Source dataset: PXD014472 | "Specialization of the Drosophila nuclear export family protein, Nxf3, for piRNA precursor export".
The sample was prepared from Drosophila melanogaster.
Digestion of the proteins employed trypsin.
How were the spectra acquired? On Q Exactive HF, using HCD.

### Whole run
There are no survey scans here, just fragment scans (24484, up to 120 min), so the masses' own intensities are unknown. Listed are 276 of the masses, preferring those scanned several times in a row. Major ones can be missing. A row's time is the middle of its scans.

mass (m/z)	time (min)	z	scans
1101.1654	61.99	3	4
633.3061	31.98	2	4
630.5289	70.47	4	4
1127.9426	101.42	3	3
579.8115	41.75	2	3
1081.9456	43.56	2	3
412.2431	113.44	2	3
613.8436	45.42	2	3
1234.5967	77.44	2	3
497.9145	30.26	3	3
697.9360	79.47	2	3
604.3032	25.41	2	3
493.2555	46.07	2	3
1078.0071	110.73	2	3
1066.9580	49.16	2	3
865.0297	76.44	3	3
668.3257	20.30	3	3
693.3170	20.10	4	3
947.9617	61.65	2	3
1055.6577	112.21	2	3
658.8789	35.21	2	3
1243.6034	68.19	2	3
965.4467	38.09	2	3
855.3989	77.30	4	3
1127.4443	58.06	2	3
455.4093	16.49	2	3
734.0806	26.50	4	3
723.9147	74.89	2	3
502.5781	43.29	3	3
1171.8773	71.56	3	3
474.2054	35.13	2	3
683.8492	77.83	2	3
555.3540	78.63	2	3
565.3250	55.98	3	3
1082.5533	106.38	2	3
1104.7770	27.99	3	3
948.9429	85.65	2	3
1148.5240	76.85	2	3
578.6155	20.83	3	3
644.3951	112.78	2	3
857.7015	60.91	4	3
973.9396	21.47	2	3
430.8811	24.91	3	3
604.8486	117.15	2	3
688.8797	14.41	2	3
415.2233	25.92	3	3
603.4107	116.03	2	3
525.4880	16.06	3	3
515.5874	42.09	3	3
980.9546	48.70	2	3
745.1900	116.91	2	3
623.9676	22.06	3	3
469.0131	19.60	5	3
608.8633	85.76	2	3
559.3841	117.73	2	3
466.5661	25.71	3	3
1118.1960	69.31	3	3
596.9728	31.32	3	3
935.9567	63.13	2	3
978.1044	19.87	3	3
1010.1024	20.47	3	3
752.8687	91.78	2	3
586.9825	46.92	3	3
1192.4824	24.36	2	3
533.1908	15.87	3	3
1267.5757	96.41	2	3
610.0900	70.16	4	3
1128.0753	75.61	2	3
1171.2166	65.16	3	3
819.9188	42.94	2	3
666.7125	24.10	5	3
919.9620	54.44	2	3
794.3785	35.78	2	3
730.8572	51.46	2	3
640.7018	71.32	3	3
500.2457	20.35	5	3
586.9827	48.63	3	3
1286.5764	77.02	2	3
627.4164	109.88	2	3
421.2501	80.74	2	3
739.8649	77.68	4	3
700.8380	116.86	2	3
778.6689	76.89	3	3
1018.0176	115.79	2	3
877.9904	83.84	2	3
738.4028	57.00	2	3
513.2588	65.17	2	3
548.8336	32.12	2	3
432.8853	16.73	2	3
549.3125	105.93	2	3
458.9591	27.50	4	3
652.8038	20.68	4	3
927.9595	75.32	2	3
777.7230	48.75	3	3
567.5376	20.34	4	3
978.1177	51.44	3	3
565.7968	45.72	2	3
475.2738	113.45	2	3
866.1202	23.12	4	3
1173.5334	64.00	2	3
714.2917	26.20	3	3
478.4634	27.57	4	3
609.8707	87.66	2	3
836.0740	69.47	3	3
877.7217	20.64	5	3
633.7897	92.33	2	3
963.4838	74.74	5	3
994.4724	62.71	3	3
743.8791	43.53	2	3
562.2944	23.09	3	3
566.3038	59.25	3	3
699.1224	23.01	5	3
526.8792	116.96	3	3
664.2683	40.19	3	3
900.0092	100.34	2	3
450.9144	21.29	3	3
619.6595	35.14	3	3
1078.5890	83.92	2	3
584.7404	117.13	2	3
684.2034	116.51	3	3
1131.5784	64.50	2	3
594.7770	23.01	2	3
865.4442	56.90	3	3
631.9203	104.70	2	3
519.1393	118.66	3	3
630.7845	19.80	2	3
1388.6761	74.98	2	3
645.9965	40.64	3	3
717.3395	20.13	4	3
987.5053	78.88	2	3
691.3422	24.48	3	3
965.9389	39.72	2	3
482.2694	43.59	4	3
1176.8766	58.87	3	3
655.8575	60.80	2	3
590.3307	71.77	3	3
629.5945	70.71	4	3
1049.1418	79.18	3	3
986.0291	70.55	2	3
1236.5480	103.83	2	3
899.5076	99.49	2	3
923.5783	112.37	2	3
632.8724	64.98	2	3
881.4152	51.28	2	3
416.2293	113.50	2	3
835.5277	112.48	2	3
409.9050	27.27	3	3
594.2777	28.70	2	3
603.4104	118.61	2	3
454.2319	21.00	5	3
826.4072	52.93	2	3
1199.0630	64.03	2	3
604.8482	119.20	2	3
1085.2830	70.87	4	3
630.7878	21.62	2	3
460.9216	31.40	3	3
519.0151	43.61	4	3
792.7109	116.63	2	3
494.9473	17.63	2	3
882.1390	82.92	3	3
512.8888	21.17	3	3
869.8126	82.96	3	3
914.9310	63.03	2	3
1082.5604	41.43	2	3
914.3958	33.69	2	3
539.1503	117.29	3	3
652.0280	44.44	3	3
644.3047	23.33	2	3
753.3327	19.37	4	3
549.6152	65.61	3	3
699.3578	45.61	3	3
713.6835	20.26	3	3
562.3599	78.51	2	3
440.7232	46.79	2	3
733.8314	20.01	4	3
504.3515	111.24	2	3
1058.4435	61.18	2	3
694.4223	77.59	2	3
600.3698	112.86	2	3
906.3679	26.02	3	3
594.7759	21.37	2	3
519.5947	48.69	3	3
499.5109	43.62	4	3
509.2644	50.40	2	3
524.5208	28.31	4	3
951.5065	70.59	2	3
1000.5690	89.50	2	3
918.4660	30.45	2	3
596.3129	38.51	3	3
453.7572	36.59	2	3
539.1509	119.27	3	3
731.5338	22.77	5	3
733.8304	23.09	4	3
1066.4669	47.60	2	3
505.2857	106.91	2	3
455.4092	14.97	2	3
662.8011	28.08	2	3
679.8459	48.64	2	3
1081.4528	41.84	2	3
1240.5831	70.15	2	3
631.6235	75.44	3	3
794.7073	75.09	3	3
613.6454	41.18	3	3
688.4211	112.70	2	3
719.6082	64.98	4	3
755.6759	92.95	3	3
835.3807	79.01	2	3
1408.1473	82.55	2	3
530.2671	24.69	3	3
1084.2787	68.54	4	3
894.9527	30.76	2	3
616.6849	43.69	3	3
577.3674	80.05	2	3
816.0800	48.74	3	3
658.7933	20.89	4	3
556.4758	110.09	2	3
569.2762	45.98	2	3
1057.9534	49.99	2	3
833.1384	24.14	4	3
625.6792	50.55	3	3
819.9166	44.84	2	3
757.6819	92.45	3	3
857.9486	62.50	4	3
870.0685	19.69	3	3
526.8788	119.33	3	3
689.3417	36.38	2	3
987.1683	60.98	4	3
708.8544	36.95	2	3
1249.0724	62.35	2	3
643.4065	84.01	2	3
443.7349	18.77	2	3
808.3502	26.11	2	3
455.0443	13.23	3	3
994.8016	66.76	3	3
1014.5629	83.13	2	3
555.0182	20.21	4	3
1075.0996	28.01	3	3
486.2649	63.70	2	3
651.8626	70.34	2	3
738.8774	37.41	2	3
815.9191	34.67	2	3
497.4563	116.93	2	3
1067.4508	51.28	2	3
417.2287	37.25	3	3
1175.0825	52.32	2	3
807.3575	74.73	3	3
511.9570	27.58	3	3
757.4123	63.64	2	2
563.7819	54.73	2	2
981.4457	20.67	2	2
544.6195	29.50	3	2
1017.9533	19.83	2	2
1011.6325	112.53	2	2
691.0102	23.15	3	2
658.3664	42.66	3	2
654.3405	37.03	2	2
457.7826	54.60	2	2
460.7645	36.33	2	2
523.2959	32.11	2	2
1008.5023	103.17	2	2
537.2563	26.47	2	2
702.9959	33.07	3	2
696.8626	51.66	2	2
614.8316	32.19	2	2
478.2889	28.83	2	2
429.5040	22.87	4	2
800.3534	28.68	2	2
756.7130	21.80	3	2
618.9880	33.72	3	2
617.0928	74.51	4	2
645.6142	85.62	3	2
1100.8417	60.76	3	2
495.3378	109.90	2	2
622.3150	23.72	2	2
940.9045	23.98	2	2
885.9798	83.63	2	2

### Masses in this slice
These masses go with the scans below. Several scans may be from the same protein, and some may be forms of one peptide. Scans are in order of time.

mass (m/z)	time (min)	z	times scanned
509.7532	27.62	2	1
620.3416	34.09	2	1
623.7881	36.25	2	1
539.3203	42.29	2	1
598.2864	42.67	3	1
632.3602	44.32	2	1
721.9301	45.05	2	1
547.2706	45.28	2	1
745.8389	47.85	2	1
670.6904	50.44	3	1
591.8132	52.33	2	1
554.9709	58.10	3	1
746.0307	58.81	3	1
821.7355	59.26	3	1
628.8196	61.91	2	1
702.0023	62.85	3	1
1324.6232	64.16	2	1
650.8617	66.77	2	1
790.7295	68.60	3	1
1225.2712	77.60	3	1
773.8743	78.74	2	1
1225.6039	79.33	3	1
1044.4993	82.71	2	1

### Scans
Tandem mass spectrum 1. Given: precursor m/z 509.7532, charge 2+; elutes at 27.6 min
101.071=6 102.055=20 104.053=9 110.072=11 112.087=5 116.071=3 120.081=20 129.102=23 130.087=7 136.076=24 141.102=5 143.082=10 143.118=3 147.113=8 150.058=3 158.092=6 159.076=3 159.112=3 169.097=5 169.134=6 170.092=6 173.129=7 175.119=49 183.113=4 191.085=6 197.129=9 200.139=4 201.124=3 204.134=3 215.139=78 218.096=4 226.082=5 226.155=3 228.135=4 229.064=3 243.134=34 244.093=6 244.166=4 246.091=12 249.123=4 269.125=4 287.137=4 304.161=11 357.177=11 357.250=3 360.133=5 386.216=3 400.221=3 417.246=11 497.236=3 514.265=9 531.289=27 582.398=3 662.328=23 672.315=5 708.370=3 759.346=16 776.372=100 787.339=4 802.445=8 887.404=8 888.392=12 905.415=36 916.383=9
Interpretation: LENMNLER (0.99)
From: Vitellogenin-1 (Yp1, P02843)
Fragment assignments: 102.055 [E immonium] | 104.053 [M immonium] | 112.087 [R-NH3 immonium] | 158.092 [y1-NH3] | 175.119 [y1] | 200.139 [internal NL-CO] | 215.139 [a2] | 218.096 [internal NM-CO] | 226.082 [internal EN-H2O] | 228.135 [internal NL] | 243.134 [b2] | 244.093 [internal EN] | 246.091 [internal NM] | 287.137 [y2-NH3] | 304.161 [y2] | 357.177 [b3] | 360.133 [internal NMN] | 400.221 [y3-NH3] | 417.246 [y3] | 514.265 [y4-NH3] | 531.289 [y4] | 662.328 [y5] | 759.346 [y6-NH3] | 776.372 [y6] | 887.404 [y7-H2O] | 888.392 [y7-NH3] | 905.415 [y7]

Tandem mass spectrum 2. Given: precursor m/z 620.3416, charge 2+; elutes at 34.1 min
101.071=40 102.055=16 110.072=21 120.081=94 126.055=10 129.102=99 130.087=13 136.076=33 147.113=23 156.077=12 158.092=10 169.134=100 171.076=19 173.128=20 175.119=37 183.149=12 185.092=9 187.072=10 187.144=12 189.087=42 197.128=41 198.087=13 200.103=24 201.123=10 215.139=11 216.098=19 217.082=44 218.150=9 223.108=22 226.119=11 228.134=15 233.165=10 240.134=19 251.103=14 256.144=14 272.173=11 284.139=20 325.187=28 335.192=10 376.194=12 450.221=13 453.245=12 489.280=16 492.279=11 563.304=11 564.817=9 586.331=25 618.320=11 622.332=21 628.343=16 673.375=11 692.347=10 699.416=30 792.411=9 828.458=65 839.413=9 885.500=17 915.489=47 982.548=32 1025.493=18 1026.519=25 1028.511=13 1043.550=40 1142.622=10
Interpretation: PVQSPIEISNR (0.99)
From: Carbonic anhydrase 3, isoform A (CAH3, Q9W3C8)
Fragment assignments: 101.071 [Q immonium] | 102.055 [E immonium] | 158.092 [y1-NH3] | 169.134 [a2] | 175.119 [y1] | 197.128 [b2] | 325.187 [b3] | 376.194 [y3] | 489.280 [y4] | 563.304 [y10-NH3++] | 618.320 [y5] | 828.458 [y7] | 915.489 [y8] | 1026.519 [y9-NH3] | 1043.550 [y9] | 1142.622 [y10]

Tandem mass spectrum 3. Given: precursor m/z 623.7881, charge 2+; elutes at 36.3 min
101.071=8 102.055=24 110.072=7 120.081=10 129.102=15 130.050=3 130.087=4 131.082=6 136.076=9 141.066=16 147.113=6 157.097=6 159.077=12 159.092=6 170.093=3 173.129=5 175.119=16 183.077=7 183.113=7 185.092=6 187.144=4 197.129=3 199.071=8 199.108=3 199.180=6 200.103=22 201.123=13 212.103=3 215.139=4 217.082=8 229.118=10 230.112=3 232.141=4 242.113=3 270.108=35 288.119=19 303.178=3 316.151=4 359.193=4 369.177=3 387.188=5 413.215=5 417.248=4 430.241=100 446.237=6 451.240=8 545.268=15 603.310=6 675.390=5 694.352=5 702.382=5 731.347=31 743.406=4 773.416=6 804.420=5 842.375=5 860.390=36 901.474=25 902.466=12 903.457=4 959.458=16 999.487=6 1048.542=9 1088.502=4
Interpretation: ASEVEWDPTGR (0.99)
From: Eukaryotic translation initiation factor 3 subunit B (eIF3b, Q0E940)
Fragment assignments: 102.055 [E immonium] | 131.082 [a2] | 141.066 [b2-H2O] | 159.077 [b2] | 159.092 [W immonium] | 175.119 [y1] | 199.071 [internal SE-H2O] | 199.108 [internal PT] | 201.123 [internal EV-CO] | 217.082 [internal SE] | 229.118 [internal EV] | 232.141 [y2] | 270.108 [b3-H2O] | 288.119 [b3] | 316.151 [internal SEV] | 359.193 [a4] | 369.177 [b4-H2O] | 387.188 [b4] | 413.215 [y4-NH3] | 430.241 [y4] | 545.268 [y5] | 731.347 [y6] | 842.375 [y7-H2O] | 860.390 [y7] | 959.458 [y8] | 1088.502 [y9]
Probably co-isolated: LTQEAVADLER [z=2] - 215.139 [b2] | 417.248 [y3] | 603.310 [y5] | 702.382 [y6] | 773.416 [y7]

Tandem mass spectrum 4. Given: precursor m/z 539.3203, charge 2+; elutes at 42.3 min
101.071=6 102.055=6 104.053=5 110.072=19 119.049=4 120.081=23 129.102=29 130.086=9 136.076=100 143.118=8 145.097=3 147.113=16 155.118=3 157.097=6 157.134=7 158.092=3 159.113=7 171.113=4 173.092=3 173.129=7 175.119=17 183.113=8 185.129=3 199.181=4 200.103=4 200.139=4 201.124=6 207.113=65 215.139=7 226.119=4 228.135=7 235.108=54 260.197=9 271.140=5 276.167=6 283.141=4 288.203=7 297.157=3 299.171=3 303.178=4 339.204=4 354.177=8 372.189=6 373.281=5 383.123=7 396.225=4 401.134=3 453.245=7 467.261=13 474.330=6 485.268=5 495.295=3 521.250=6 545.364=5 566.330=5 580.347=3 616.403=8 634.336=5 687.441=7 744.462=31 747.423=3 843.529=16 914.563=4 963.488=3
Interpretation: YAVGAAATILK (0.99)
From: T-complex protein 1 subunit theta (CCT8, Q7K3J0)
Fragment assignments: 129.102 [y1-H2O] | 130.086 [y1-NH3] | 136.076 [Y immonium] | 143.118 [internal AV-CO] | 145.097 [internal AT-CO] | 147.113 [y1] | 157.097 [internal VG] | 171.113 [internal AV] | 173.092 [internal AT] | 200.103 [internal GAA] | 207.113 [a2] | 215.139 [internal TI] | 228.135 [internal AVG] | 235.108 [b2] | 260.197 [y2] | 271.140 [internal GAAA] | 299.171 [internal AVGA] | 373.281 [y3] | 474.330 [y4] | 545.364 [y5] | 616.403 [y6] | 687.441 [y7] | 744.462 [y8] | 843.529 [y9] | 914.563 [y10]

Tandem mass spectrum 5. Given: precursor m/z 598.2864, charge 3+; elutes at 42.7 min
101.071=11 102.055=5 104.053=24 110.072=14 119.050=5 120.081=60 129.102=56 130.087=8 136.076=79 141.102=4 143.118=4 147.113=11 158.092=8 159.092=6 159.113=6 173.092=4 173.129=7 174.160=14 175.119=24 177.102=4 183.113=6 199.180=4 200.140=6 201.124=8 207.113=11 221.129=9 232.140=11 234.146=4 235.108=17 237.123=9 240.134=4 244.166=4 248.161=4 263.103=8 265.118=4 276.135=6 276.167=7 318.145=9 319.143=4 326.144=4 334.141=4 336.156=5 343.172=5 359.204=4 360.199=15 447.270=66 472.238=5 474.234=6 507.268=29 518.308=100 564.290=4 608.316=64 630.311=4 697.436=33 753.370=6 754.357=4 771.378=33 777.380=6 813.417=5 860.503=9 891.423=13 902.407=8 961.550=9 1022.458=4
Interpretation: VKEDTGFNMYTFQGR (0.98)
From: Eukaryotic translation initiation factor 3 subunit B (eIF3b, Q0E940)
Fragment assignments: 101.071 [Q immonium] | 102.055 [E immonium] | 104.053 [M immonium] | 120.081 [F immonium] | 136.076 [Y immonium] | 158.092 [y1-NH3] | 175.119 [y1] | 232.140 [y2] | 237.123 [internal YT-CO] | 265.118 [internal YT] | 276.135 [internal FQ] | 319.143 [internal GFN] | 343.172 [y3-NH3] | 360.199 [y3] | 472.238 [b4] | 507.268 [y4] | 608.316 [y5] | 630.311 [b6] | 753.370 [y6-H2O] | 754.357 [y6-NH3] | 771.378 [y6] | 777.380 [b7] | 891.423 [b8] | 1022.458 [b9]

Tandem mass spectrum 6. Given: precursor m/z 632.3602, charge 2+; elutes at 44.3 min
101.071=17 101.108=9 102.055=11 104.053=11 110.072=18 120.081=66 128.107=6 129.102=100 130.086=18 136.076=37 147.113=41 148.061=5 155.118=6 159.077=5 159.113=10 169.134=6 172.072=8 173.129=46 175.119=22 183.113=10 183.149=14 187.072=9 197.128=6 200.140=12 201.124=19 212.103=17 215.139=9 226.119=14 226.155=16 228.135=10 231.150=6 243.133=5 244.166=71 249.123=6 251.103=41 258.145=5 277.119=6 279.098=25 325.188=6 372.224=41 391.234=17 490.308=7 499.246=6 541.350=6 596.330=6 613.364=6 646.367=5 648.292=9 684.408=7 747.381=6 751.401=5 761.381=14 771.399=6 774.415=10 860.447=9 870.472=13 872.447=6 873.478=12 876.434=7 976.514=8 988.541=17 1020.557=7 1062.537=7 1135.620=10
Interpretation: KFANALEVFPK (0.99)
From: T-complex protein 1 subunit theta (CCT8, Q7K3J0)
Fragment assignments: 101.108 [a1] | 102.055 [E immonium] | 120.081 [F immonium] | 129.102 [y1-H2O] | 130.086 [y1-NH3] | 147.113 [y1] | 226.155 [y2-H2O] | 244.166 [y2] | 391.234 [y3] | 490.308 [y4] | 774.415 [b7] | 873.478 [b8] | 988.541 [y9] | 1020.557 [b9] | 1135.620 [y10]

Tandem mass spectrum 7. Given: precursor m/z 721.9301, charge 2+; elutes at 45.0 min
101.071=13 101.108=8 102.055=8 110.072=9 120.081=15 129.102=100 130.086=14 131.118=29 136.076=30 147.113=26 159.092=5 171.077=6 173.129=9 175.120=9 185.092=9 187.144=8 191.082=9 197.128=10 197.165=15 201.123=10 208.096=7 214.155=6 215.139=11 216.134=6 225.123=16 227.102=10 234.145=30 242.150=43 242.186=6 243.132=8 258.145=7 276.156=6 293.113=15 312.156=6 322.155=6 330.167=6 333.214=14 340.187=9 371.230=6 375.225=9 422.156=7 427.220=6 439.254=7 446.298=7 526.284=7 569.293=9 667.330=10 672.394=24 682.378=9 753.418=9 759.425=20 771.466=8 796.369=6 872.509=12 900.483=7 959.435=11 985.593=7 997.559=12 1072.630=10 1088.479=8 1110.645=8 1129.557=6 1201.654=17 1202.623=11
Interpretation: KIESLLSPEIVSK (0.99)
From: Hydroxysteroid dehydrogenase-like protein 2 (Hsdl2, Q9VB10)
Fragment assignments: 101.108 [a1] | 102.055 [E immonium] | 129.102 [y1-H2O] | 130.086 [y1-NH3] | 147.113 [y1] | 216.134 [y2-H2O] | 234.145 [y2] | 242.186 [b2] | 312.156 [internal IES-H2O] | 330.167 [internal IES] | 333.214 [y3] | 340.187 [internal PEI] | 371.230 [b3] | 427.220 [internal LSPE] | 439.254 [internal PEIV] | 446.298 [y4] | 526.284 [internal PEIVS] | 672.394 [y6] | 759.425 [y7] | 771.466 [b7] | 872.509 [y8] | 985.593 [y9] | 997.559 [b9] | 1072.630 [y10] | 1110.645 [b10]

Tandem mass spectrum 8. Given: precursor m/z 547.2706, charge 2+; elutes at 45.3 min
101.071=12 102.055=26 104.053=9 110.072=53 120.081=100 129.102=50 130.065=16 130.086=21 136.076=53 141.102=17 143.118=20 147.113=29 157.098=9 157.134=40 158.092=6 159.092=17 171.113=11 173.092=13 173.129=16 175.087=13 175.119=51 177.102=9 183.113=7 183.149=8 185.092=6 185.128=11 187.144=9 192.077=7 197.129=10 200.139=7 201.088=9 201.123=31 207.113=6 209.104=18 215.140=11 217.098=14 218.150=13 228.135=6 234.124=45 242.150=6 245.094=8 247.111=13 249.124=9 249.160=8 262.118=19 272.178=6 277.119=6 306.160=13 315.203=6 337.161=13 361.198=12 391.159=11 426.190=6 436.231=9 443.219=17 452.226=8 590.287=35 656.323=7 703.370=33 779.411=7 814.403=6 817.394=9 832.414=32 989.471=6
Interpretation: NFEIFHMR (0.99)
From: Eukaryotic translation initiation factor 3 subunit B (eIF3b, Q0E940)
Fragment assignments: 102.055 [E immonium] | 104.053 [M immonium] | 110.072 [H immonium] | 120.081 [F immonium] | 158.092 [y1-NH3] | 175.119 [y1] | 234.124 [a2] | 245.094 [b2-NH3] | 262.118 [b2] | 306.160 [y2] | 391.159 [b3] | 426.190 [y3-NH3] | 443.219 [y3] | 590.287 [y4] | 703.370 [y5] | 814.403 [y6-H2O] | 832.414 [y6]

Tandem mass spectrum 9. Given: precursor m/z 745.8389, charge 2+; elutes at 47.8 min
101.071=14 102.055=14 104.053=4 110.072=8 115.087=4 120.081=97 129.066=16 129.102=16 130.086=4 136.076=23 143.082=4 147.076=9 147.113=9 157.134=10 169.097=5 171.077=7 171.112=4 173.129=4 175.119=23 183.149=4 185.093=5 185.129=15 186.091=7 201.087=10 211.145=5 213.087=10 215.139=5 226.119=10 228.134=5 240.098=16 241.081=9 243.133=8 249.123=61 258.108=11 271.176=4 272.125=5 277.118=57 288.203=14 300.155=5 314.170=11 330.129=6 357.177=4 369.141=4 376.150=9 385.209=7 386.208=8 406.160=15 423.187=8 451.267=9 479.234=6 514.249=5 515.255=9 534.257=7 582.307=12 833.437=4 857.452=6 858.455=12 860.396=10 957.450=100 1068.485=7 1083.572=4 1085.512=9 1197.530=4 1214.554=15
Interpretation: FEEQPDYMYLR (0.99)
From: Casein kinase I isoform alpha (CkIalpha, P54367)
Fragment assignments: 101.071 [Q immonium] | 102.055 [E immonium] | 104.053 [M immonium] | 120.081 [F immonium] | 136.076 [Y immonium] | 175.119 [y1] | 185.093 [internal PD-CO] | 213.087 [internal PD] | 226.119 [internal QP] | 240.098 [internal EQ-H2O] | 249.123 [a2] | 258.108 [internal EQ] | 271.176 [y2-NH3] | 277.118 [b2] | 288.203 [y2] | 376.150 [internal PDY] | 406.160 [b3] | 451.267 [y3] | 479.234 [y7++] | 534.257 [y8-H2O++] | 582.307 [y4] | 860.396 [y6] | 957.450 [y7] | 1068.485 [y8-NH3] | 1085.512 [y8] | 1197.530 [y9-NH3] | 1214.554 [y9]

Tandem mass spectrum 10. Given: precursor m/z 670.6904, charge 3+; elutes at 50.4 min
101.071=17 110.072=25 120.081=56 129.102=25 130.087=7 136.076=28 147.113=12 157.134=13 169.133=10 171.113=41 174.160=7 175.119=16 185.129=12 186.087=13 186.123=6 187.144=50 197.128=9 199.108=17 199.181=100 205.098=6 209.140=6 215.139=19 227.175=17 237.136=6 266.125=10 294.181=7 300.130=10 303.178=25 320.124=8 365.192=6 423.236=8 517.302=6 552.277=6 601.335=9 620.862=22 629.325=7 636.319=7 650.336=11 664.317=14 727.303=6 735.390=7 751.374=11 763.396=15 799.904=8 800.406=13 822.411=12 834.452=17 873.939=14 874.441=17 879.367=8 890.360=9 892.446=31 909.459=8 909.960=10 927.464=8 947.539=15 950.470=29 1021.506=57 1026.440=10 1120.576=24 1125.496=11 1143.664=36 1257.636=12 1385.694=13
Interpretation: LIGQNVGAHVAGAAAQEFTR (0.99)
From: Vitellogenin-1 (Yp1, P02843)
Fragment assignments: 101.071 [Q immonium] | 110.072 [H immonium] | 120.081 [F immonium] | 171.113 [internal IG] | 175.119 [y1] | 186.087 [internal GQ] | 199.181 [a2] | 209.140 [internal HV-CO] | 227.175 [b2] | 237.136 [internal HV] | 266.125 [internal GAH] | 300.130 [internal GQN] | 365.192 [internal VGAH] | 423.236 [y3] | 552.277 [y4] | 629.325 [y12++] | 751.374 [y6] | 799.904 [y16++] | 800.406 [y16++ 13C] | 822.411 [y7] | 892.446 [y18++] | 909.960 [b19-NH3++] | 950.470 [y9] | 1021.506 [y10] | 1120.576 [y11] | 1257.636 [y12] | 1385.694 [y14]

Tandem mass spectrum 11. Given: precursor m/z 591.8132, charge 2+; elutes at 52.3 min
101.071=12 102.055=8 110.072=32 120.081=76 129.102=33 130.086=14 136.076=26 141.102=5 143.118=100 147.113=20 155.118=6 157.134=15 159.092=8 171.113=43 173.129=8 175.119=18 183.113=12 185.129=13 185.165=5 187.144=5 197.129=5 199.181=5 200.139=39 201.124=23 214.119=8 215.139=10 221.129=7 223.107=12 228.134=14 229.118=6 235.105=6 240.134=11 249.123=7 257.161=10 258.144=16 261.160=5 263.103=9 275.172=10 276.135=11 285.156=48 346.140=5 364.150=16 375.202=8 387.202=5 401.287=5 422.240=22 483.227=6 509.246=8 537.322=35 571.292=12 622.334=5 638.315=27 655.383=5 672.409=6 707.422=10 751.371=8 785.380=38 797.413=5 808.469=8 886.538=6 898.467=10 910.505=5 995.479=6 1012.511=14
Interpretation: AVNLFTDFQK (0.99)
From: Eukaryotic translation initiation factor 3 subunit B (eIF3b, Q0E940)
Fragment assignments: 101.071 [Q immonium] | 120.081 [F immonium] | 129.102 [y1-H2O] | 130.086 [y1-NH3] | 143.118 [a2] | 147.113 [y1] | 171.113 [b2] | 200.139 [internal NL-CO] | 214.119 [internal VN] | 221.129 [internal FT-CO] | 228.134 [internal NL] | 249.123 [internal FT] | 257.161 [a3] | 258.144 [y2-NH3] | 261.160 [internal LF] | 263.103 [internal DF] | 275.172 [y2] | 276.135 [internal FQ] | 285.156 [b3] | 346.140 [internal FTD-H2O] | 364.150 [internal FTD] | 375.202 [internal NLF] | 422.240 [y3] | 638.315 [y5] | 785.380 [y6] | 898.467 [y7] | 995.479 [y8-NH3] | 1012.511 [y8]

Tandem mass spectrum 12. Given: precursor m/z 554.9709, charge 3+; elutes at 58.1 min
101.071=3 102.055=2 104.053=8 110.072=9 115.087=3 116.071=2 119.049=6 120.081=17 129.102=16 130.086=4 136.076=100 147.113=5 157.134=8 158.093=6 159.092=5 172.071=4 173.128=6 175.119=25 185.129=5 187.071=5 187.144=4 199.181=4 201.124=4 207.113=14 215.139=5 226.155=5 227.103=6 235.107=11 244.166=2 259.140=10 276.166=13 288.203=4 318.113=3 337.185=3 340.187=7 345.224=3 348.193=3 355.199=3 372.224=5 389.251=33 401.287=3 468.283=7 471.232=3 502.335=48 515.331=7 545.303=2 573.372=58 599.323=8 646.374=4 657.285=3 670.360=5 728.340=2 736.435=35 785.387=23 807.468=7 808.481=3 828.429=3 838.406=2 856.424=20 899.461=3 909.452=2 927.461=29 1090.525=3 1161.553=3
Interpretation: KPEIMADAAYAILTR (0.99)
From: Hydroxysteroid dehydrogenase-like protein 2 (Hsdl2, Q9VB10)
Fragment assignments: 102.055 [E immonium] | 104.053 [M immonium] | 136.076 [Y immonium] | 157.134 [internal AI-CO] | 158.093 [y1-NH3] | 175.119 [y1] | 185.129 [internal AI] | 187.071 [internal AD] | 187.144 [internal LT-CO] | 207.113 [internal AY-CO] | 215.139 [internal LT] | 226.155 [b2] | 227.103 [internal PE] | 235.107 [internal AY] | 259.140 [y2-NH3] | 276.166 [y2] | 318.113 [internal MAD] | 337.185 [b3-H2O] | 340.187 [internal PEI] | 348.193 [internal YAI] | 355.199 [b3] | 372.224 [y3-NH3] | 389.251 [y3] | 468.283 [b4] | 502.335 [y4] | 573.372 [y5] | 599.323 [b5] | 670.360 [b6] | 736.435 [y6] | 785.387 [b7] | 807.468 [y7] | 828.429 [a8] | 838.406 [b8-H2O] | 856.424 [b8] | 899.461 [a9] | 909.452 [b9-H2O] | 927.461 [b9] | 1090.525 [b10] | 1161.553 [b11]

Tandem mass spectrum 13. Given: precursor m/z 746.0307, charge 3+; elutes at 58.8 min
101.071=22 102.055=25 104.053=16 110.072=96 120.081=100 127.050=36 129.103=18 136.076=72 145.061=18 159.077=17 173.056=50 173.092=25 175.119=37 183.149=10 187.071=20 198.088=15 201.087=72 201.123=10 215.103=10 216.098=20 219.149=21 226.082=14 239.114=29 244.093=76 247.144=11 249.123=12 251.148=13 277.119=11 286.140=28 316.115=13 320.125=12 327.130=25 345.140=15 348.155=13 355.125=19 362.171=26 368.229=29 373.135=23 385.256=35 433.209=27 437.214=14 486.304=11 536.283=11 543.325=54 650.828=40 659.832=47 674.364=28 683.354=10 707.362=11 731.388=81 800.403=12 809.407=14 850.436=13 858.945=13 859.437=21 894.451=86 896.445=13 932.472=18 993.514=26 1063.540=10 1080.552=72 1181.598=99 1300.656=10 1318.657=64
Interpretation: GDAEFVDAIHTSVYGMGTPIR (0.99)
From: Vitellogenin-1 (Yp1, P02843)
Fragment assignments: 102.055 [E immonium] | 104.053 [M immonium] | 110.072 [H immonium] | 120.081 [F immonium] | 136.076 [Y immonium] | 145.061 [a2] | 159.077 [internal GT] | 173.056 [b2] | 173.092 [internal AE-CO] | 175.119 [y1] | 187.071 [internal DA] | 201.087 [internal AE] | 215.103 [internal VD] | 216.098 [a3] | 219.149 [internal FV-CO] | 226.082 [b3-H2O] | 239.114 [internal HT] | 244.093 [b3] | 247.144 [internal FV] | 249.123 [internal EF-CO] | 251.148 [internal IH] | 277.119 [internal EF] | 286.140 [internal VDA] | 316.115 [internal DAE] | 345.140 [a4] | 348.155 [internal AEF] | 355.125 [b4-H2O] | 362.171 [internal FVD] | 368.229 [y3-NH3] | 373.135 [b4] | 385.256 [y3] | 433.209 [internal FVDA] | 437.214 [internal DAIH] | 486.304 [y4] | 543.325 [y5] | 650.828 [y12-H2O++] | 659.832 [y12++] | 674.364 [y6] | 731.388 [y7] | 800.403 [y15-H2O++] | 809.407 [y15++] | 850.436 [y16-NH3++] | 858.945 [y16++] | 894.451 [y8] | 932.472 [y17++] | 993.514 [y9] | 1080.552 [y10] | 1181.598 [y11] | 1300.656 [y12-H2O] | 1318.657 [y12]

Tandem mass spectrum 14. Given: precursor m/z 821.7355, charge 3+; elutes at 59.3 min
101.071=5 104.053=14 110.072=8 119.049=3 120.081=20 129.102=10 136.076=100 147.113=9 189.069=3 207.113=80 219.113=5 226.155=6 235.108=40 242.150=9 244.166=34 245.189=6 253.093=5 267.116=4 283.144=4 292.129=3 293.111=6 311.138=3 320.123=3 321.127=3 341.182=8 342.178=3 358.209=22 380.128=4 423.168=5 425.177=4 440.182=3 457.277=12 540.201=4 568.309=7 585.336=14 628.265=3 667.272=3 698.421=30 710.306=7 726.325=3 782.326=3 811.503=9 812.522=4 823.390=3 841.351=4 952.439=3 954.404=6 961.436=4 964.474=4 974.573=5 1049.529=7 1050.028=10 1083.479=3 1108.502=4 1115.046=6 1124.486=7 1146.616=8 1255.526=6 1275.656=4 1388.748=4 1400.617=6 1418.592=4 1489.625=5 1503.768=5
Interpretation: AYMGIDTAHDLEGDYILQVNPK (0.99)
From: Vitellogenin-1 (Yp1, P02843)
Fragment assignments: 101.071 [Q immonium] | 104.053 [M immonium] | 110.072 [H immonium] | 129.102 [y1-H2O] | 136.076 [Y immonium] | 147.113 [y1] | 189.069 [internal MG] | 207.113 [a2] | 226.155 [y2-H2O] | 235.108 [b2] | 242.150 [internal LQ] | 244.166 [y2] | 253.093 [internal HD] | 341.182 [y3-NH3] | 342.178 [internal QVN] | 358.209 [y3] | 423.168 [b4] | 425.177 [internal DTAH] | 457.277 [y4] | 568.309 [y5-NH3] | 585.336 [y5] | 698.421 [y6] | 811.503 [y7] | 964.474 [y17++] | 974.573 [y8] | 1049.529 [y19++] | 1050.028 [y19++ 13C] | 1115.046 [y20++] | 1146.616 [y10] | 1275.656 [y11] | 1388.748 [y12] | 1489.625 [b14] | 1503.768 [y13]

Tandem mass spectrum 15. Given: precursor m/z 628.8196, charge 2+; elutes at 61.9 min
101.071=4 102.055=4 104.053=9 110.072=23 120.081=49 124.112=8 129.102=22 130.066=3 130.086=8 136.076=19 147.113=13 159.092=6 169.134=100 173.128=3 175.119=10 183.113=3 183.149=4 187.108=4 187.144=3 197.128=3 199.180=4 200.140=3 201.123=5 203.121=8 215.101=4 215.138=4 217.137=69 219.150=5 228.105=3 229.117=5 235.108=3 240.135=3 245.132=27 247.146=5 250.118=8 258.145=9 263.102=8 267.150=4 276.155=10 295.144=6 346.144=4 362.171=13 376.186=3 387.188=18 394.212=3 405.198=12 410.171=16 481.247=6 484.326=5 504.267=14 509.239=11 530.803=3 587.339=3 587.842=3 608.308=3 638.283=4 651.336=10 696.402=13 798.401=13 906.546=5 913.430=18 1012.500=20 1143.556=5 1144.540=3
Interpretation: LMVDFFVEEK (0.99)
From: Hydroxysteroid dehydrogenase-like protein 2 (Hsdl2, Q9VB10)
Fragment assignments: 102.055 [E immonium] | 104.053 [M immonium] | 120.081 [F immonium] | 129.102 [y1-H2O] | 130.086 [y1-NH3] | 147.113 [y1] | 187.108 [internal VD-CO] | 201.123 [internal VE-CO] | 215.101 [internal VD] | 217.137 [a2] | 219.150 [internal FV-CO] | 229.117 [internal VE] | 235.108 [internal DF-CO] | 245.132 [b2] | 247.146 [internal FV] | 258.145 [y2-H2O] | 263.102 [internal DF] | 267.150 [internal FF-CO] | 276.155 [y2] | 295.144 [internal FF] | 346.144 [internal MVD] | 362.171 [internal VDF] | 376.186 [internal FVE] | 387.188 [y3-H2O] | 394.212 [internal FFV] | 405.198 [y3] | 410.171 [internal DFF] | 504.267 [y4] | 509.239 [internal VDFF] | 651.336 [y5] | 798.401 [y6] | 913.430 [y7] | 1012.500 [y8]

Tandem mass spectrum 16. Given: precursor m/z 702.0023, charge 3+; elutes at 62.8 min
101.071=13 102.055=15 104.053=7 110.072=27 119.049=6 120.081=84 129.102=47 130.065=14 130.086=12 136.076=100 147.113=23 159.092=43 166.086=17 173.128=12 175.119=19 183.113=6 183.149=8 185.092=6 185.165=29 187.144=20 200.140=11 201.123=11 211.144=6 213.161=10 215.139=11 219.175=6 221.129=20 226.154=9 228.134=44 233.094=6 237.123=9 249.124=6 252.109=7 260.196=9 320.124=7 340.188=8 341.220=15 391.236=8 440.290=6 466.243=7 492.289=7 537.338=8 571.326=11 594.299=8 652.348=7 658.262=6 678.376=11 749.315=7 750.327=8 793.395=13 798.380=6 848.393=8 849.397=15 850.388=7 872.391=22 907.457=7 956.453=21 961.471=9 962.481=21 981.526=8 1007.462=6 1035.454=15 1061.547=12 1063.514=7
Interpretation: TLNHQYDYIYDWTMLK (0.99)
From: Casein kinase I isoform alpha (CkIalpha, P54367)
Fragment assignments: 101.071 [Q immonium] | 104.053 [M immonium] | 110.072 [H immonium] | 129.102 [y1-H2O] | 130.086 [y1-NH3] | 136.076 [Y immonium] | 147.113 [y1] | 159.092 [W immonium] | 187.144 [a2] | 215.139 [b2] | 260.196 [y2] | 391.236 [y3] | 466.243 [b4] | 492.289 [y4] | 594.299 [b5] | 678.376 [y5] | 793.395 [y6] | 872.391 [b7] | 956.453 [y7] | 1007.462 [a8] | 1035.454 [b8]

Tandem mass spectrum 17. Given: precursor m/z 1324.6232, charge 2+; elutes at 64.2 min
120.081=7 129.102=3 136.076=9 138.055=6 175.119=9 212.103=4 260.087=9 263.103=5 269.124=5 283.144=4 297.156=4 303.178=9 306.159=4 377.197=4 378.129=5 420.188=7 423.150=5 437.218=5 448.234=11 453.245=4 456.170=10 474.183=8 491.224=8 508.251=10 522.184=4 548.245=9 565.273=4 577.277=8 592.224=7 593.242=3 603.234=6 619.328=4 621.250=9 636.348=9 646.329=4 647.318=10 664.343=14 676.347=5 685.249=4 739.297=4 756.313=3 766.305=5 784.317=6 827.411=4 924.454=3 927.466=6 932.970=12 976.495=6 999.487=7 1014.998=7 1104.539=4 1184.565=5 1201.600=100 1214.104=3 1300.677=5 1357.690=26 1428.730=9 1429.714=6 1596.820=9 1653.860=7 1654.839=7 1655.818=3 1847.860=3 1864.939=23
Interpretation: SGDVDFYPNGPAAGVPGASNVVEAAMR (0.99)
From: Vitellogenin-1 (Yp1, P02843)
Fragment assignments: 120.081 [F immonium] | 136.076 [Y immonium] | 175.119 [y1] | 212.103 [internal PN] | 260.087 [b3] | 263.103 [internal DF] | 269.124 [internal PNG] | 297.156 [internal GPAA] | 306.159 [y2] | 377.197 [y3] | 437.218 [internal PNGPA] | 448.234 [y4] | 456.170 [b5-H2O] | 474.183 [b5] | 508.251 [internal PNGPAA] | 577.277 [y5] | 603.234 [b6-H2O] | 621.250 [b6] | 676.347 [y6] | 766.305 [b7-H2O] | 784.317 [b7] | 924.454 [y20-NH3++] | 932.970 [y20++] | 976.495 [y9] | 1104.539 [y11] | 1184.565 [y12-NH3] | 1201.600 [y12] | 1300.677 [y13] | 1357.690 [y14] | 1428.730 [y15] | 1596.820 [y17] | 1864.939 [y20]

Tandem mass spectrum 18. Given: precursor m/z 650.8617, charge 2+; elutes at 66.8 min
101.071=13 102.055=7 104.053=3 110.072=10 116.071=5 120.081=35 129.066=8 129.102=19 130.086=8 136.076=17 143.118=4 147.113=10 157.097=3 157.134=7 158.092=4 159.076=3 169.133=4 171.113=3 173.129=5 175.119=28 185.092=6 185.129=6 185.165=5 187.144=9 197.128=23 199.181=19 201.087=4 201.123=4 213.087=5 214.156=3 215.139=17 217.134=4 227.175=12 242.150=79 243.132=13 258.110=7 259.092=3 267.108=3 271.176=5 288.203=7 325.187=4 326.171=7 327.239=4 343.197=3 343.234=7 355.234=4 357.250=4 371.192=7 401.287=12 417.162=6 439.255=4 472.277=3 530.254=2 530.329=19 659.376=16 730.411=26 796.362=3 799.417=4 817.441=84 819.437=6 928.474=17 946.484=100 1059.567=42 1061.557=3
Interpretation: GALLESAEELLR (0.99)
From: T-complex protein 1 subunit theta (CCT8, Q7K3J0)
Fragment assignments: 101.071 [a2] | 102.055 [E immonium] | 129.066 [b2] | 157.134 [internal AL-CO] | 158.092 [y1-NH3] | 159.076 [internal SA] | 175.119 [y1] | 185.129 [internal AL] | 199.181 [internal LL-CO] | 201.087 [internal AE] | 214.156 [a3] | 215.139 [internal LE-CO] | 227.175 [internal LL] | 242.150 [b3] | 243.132 [internal LE] | 259.092 [internal EE] | 271.176 [y2-NH3] | 288.203 [y2] | 327.239 [a4] | 355.234 [b4] | 401.287 [y3] | 417.162 [internal ESAE] | 530.329 [y4] | 659.376 [y5] | 730.411 [y6] | 817.441 [y7] | 928.474 [y8-H2O] | 946.484 [y8] | 1059.567 [y9]

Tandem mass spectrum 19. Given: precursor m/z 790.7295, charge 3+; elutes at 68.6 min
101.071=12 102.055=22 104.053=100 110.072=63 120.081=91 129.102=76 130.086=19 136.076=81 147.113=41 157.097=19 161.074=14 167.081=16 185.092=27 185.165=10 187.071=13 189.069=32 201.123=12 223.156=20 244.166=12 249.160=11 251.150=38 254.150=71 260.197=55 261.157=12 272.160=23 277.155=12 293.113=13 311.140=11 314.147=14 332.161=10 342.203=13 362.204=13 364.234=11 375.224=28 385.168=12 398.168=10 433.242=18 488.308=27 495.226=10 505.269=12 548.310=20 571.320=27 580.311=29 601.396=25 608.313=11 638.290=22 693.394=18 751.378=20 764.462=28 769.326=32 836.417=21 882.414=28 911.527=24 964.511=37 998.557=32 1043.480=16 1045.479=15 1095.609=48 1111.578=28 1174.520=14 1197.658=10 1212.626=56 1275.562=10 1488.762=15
Interpretation: MGENSIHIYETPSFYLLDLK (0.99)
From: Eukaryotic translation initiation factor 3 subunit B (eIF3b, Q0E940)
Fragment assignments: 102.055 [E immonium] | 104.053 [M immonium] | 110.072 [H immonium] | 120.081 [F immonium] | 129.102 [y1-H2O] | 130.086 [y1-NH3] | 136.076 [Y immonium] | 147.113 [y1] | 157.097 [internal PS-CO] | 161.074 [a2] | 167.081 [internal PS-H2O] | 185.092 [internal PS] | 187.071 [internal GE] | 189.069 [b2] | 201.123 [internal SI] | 223.156 [internal IH-CO] | 249.160 [internal IY-CO] | 251.150 [internal IH] | 260.197 [y2] | 277.155 [internal IY] | 293.113 [internal YE] | 311.140 [internal FY] | 332.161 [internal PSF] | 342.203 [internal LLD] | 364.234 [internal IHI] | 375.224 [y3] | 385.168 [b7++] | 488.308 [y4] | 495.226 [internal PSFY] | 505.269 [internal YLLD] | 548.310 [y9++] | 601.396 [y5] | 608.313 [internal PSFYL] | 638.290 [b11++] | 764.462 [y6] | 769.326 [b7] | 882.414 [b8] | 911.527 [y7] | 998.557 [y8] | 1045.479 [b9] | 1095.609 [y9] | 1174.520 [b10] | 1275.562 [b11] | 1488.762 [y12]

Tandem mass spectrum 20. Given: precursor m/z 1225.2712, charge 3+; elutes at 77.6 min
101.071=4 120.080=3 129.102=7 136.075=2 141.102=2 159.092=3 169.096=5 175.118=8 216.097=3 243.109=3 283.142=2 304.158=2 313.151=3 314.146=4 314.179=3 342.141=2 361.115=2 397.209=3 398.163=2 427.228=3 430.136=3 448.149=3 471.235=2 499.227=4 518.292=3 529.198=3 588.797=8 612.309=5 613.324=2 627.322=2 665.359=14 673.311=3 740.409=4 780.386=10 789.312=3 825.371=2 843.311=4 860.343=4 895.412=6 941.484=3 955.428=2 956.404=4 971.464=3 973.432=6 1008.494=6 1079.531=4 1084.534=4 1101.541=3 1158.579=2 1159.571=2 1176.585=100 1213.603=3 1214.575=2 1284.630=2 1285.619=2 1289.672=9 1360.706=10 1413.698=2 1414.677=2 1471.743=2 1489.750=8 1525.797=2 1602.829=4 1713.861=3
Interpretation: MDNSVNQALKPSQWLSGSQLEAIPALDDFTIER (0.90)
From: Vitellogenin-1 (Yp1, P02843)
Fragment assignments: 101.071 [Q immonium] | 120.080 [F immonium] | 141.102 [internal PA-CO] | 159.092 [W immonium] | 169.096 [internal PA] | 175.118 [y1] | 216.097 [internal SQ] | 243.109 [internal NQ] | 304.158 [y2] | 313.151 [internal PSQ] | 314.146 [internal NQA] | 361.115 [b3] | 397.209 [internal PALD] | 427.228 [internal NQAL] | 430.136 [b4-H2O] | 448.149 [b4] | 499.227 [internal PSQW] | 518.292 [y4] | 588.797 [y10++] | 612.309 [internal PSQWL] | 665.359 [y5] | 780.386 [y6] | 789.312 [b7] | 895.412 [y7] | 955.428 [b9-H2O] | 956.404 [b9-NH3] | 973.432 [b9] | 1008.494 [y8] | 1079.531 [y9] | 1101.541 [b10] | 1158.579 [y10-H2O] | 1176.585 [y10] | 1285.619 [b12] | 1289.672 [y11] | 1360.706 [y12] | 1471.743 [y13-H2O] | 1489.750 [y13] | 1602.829 [y14] | 1713.861 [y15-NH3]

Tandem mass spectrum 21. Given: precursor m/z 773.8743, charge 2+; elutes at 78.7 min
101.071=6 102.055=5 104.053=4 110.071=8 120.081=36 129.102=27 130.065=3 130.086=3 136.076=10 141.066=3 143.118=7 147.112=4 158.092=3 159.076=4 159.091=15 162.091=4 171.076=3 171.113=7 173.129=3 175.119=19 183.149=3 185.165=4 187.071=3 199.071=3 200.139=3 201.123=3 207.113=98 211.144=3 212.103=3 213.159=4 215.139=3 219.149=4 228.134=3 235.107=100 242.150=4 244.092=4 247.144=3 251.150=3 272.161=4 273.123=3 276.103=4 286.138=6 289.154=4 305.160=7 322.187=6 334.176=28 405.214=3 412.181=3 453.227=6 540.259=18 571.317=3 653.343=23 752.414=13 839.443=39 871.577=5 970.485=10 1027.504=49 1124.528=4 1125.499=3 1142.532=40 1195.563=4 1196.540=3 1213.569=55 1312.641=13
Interpretation: SFVADGMSVLSMFR (0.99)
From: Eukaryotic translation initiation factor 3 subunit B (eIF3b, Q0E940)
Fragment assignments: 104.053 [M immonium] | 120.081 [F immonium] | 143.118 [internal VA-CO] | 158.092 [y1-NH3] | 159.076 [internal AD-CO] | 171.113 [internal VA] | 173.129 [internal LS-CO] | 175.119 [y1] | 185.165 [internal VL-CO] | 187.071 [internal AD] | 201.123 [internal LS] | 207.113 [a2] | 213.159 [internal VL] | 219.149 [internal FV-CO] | 235.107 [b2] | 244.092 [internal ADG] | 247.144 [internal FV] | 276.103 [internal GMS] | 286.138 [internal VAD] | 305.160 [y2-NH3] | 322.187 [y2] | 334.176 [b3] | 405.214 [b4] | 453.227 [y3] | 540.259 [y4] | 653.343 [y5] | 752.414 [y6] | 839.443 [y7] | 970.485 [y8] | 1027.504 [y9] | 1124.528 [y10-H2O] | 1125.499 [y10-NH3] | 1142.532 [y10] | 1195.563 [y11-H2O] | 1196.540 [y11-NH3] | 1213.569 [y11] | 1312.641 [y12]

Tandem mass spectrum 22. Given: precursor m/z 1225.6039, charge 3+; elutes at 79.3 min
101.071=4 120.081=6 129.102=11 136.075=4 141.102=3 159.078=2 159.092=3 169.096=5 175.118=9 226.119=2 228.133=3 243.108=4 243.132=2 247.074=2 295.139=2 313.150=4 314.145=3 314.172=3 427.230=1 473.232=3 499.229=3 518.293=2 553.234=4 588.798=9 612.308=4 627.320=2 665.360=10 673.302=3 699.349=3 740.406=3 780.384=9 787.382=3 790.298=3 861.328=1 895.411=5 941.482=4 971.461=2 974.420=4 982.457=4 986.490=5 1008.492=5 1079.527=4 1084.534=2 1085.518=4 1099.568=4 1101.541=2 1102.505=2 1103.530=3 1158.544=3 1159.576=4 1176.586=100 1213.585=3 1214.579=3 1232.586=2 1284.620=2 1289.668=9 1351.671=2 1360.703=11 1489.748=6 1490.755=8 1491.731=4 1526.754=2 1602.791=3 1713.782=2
Interpretation: MDN[+0.9840]SVNQALKPSQWLSGSQLEAIPALDDFTIER (0.45); MDNSVN[+0.9840]QALKPSQWLSGSQLEAIPALDDFTIER (0.45); MDNSVNQ[+0.9840]ALKPSQWLSGSQLEAIPALDDFTIER (0.05)
From: Vitellogenin-1 (Yp1, P02843)
Fragment assignments (first sequence): 101.071 [Q immonium] | 120.081 [F immonium] | 141.102 [internal PA-CO] | 159.092 [W immonium] | 169.096 [internal PA] | 175.118 [y1] | 243.108 [internal NQ] | 243.132 [internal LE] | 247.074 [b2] | 295.139 [internal PSQ-H2O] | 313.150 [internal PSQ] | 314.145 [internal NQA] | 314.172 [internal LEA] | 427.230 [internal NQAL] | 499.229 [internal PSQW] | 518.293 [y4] | 588.798 [y10++] | 612.308 [internal PSQWL] | 665.360 [y5] | 780.384 [y6] | 790.298 [b7] | 861.328 [b8] | 895.411 [y7] | 974.420 [b9] | 1008.492 [y8] | 1079.527 [y9] | 1084.534 [b20-H2O++] | 1102.505 [b10] | 1159.576 [y10-NH3] | 1176.586 [y10] | 1289.668 [y11] | 1360.703 [y12] | 1489.748 [y13] | 1490.755 [y13 13C]

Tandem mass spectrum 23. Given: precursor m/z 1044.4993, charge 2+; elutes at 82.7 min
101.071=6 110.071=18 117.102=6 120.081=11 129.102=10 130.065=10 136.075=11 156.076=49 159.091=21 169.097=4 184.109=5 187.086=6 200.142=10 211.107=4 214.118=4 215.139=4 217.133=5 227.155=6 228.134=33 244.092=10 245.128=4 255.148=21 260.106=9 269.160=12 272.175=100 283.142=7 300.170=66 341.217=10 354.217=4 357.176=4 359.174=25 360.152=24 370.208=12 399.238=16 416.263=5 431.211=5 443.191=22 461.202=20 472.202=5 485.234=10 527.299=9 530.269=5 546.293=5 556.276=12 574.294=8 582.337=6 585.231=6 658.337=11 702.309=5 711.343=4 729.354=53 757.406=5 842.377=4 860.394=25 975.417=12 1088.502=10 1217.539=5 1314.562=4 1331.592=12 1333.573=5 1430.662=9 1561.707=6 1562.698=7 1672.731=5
Interpretation: WIVQMVNELDMPFDTIH (0.99)
From: Vitellogenin-1 (Yp1, P02843)
Fragment assignments: 101.071 [Q immonium] | 110.071 [H immonium] | 120.081 [F immonium] | 156.076 [y1] | 159.091 [W immonium] | 214.118 [internal VN] | 215.139 [internal TI] | 217.133 [internal PF-CO] | 228.134 [internal VQ] | 244.092 [internal NE] | 245.128 [internal PF] | 260.106 [internal QM] | 269.160 [y2] | 272.175 [a2] | 300.170 [b2] | 341.217 [internal IVQ] | 357.176 [internal NEL] | 359.174 [internal VQM] | 360.152 [internal PFD] | 370.208 [y3] | 399.238 [b3] | 461.202 [internal PFDT] | 472.202 [internal NELD] | 485.234 [y4] | 527.299 [b4] | 658.337 [b5] | 711.343 [y6-H2O] | 729.354 [y6] | 757.406 [b6] | 842.377 [y7-H2O] | 860.394 [y7] | 975.417 [y8] | 1088.502 [y9] | 1217.539 [y10] | 1314.562 [y11-NH3] | 1331.592 [y11] | 1430.662 [y12] | 1561.707 [y13] | 1562.698 [y13 13C] | 1672.731 [y14-NH3]

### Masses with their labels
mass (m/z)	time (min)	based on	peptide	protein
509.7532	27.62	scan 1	LENMNLER	Yp1
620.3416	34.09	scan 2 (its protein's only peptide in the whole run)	PVQSPIEISNR	CAH3 (rests on one peptide)
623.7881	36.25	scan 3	ASEVEWDPTGR	eIF3b
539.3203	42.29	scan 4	YAVGAAATILK	CCT8
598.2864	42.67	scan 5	VKEDTGFNMYTFQGR	eIF3b
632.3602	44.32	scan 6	KFANALEVFPK	CCT8
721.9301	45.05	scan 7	KIESLLSPEIVSK	Hsdl2
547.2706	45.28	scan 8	NFEIFHMR	eIF3b
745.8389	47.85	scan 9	FEEQPDYMYLR	CkIalpha
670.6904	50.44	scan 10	LIGQNVGAHVAGAAAQEFTR	Yp1
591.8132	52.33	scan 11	AVNLFTDFQK	eIF3b
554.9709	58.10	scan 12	KPEIMADAAYAILTR	Hsdl2
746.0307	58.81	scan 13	GDAEFVDAIHTSVYGMGTPIR	Yp1
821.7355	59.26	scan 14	AYMGIDTAHDLEGDYILQVNPK	Yp1
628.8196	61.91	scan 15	LMVDFFVEEK	Hsdl2
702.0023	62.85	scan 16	TLNHQYDYIYDWTMLK	CkIalpha
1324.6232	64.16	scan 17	SGDVDFYPNGPAAGVPGASNVVEAAMR	Yp1
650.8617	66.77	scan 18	GALLESAEELLR	CCT8
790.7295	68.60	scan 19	MGENSIHIYETPSFYLLDLK	eIF3b
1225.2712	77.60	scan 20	MDNSVNQALKPSQWLSGSQLEAIPALDDFTIER	Yp1
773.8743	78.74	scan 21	SFVADGMSVLSMFR	eIF3b
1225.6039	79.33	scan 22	MDN[+0.9840]SVNQALKPSQWLSGSQLEAIPALDDFTIER (site uncertain)	Yp1
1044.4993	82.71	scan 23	WIVQMVNELDMPFDTIH	Yp1

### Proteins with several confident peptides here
- Scans 1, 10, 13, 14, 17, 20, 22 and 23: 7 peptides of Vitellogenin-1 (Yp1, P02843). These scans cover residues 25-65, 234-270, 301-348 and 386-407 of its 439 residues.
- Scans 3, 5, 8, 11, 19 and 21: 6 peptides of Eukaryotic translation initiation factor 3 subunit B (eIF3b, Q0E940). These scans cover residues 135-144, 289-302, 313-332, 425-432, 535-545 and 556-570 of its 690 residues.
- Scans 4, 6 and 18: 3 peptides of T-complex protein 1 subunit theta (CCT8, Q7K3J0). These scans cover residues 109-120, 440-450 and 511-521 of its 546 residues.
- Scans 7, 12 and 15: 3 peptides of Hydroxysteroid dehydrogenase-like protein 2 (Hsdl2, Q9VB10). These scans cover residues 220-234, 271-280 and 310-322 of its 412 residues.
- Scans 9 and 16: 2 peptides of Casein kinase I isoform alpha (CkIalpha, P54367). These scans cover residues 271-281 and 290-305 of its 337 residues.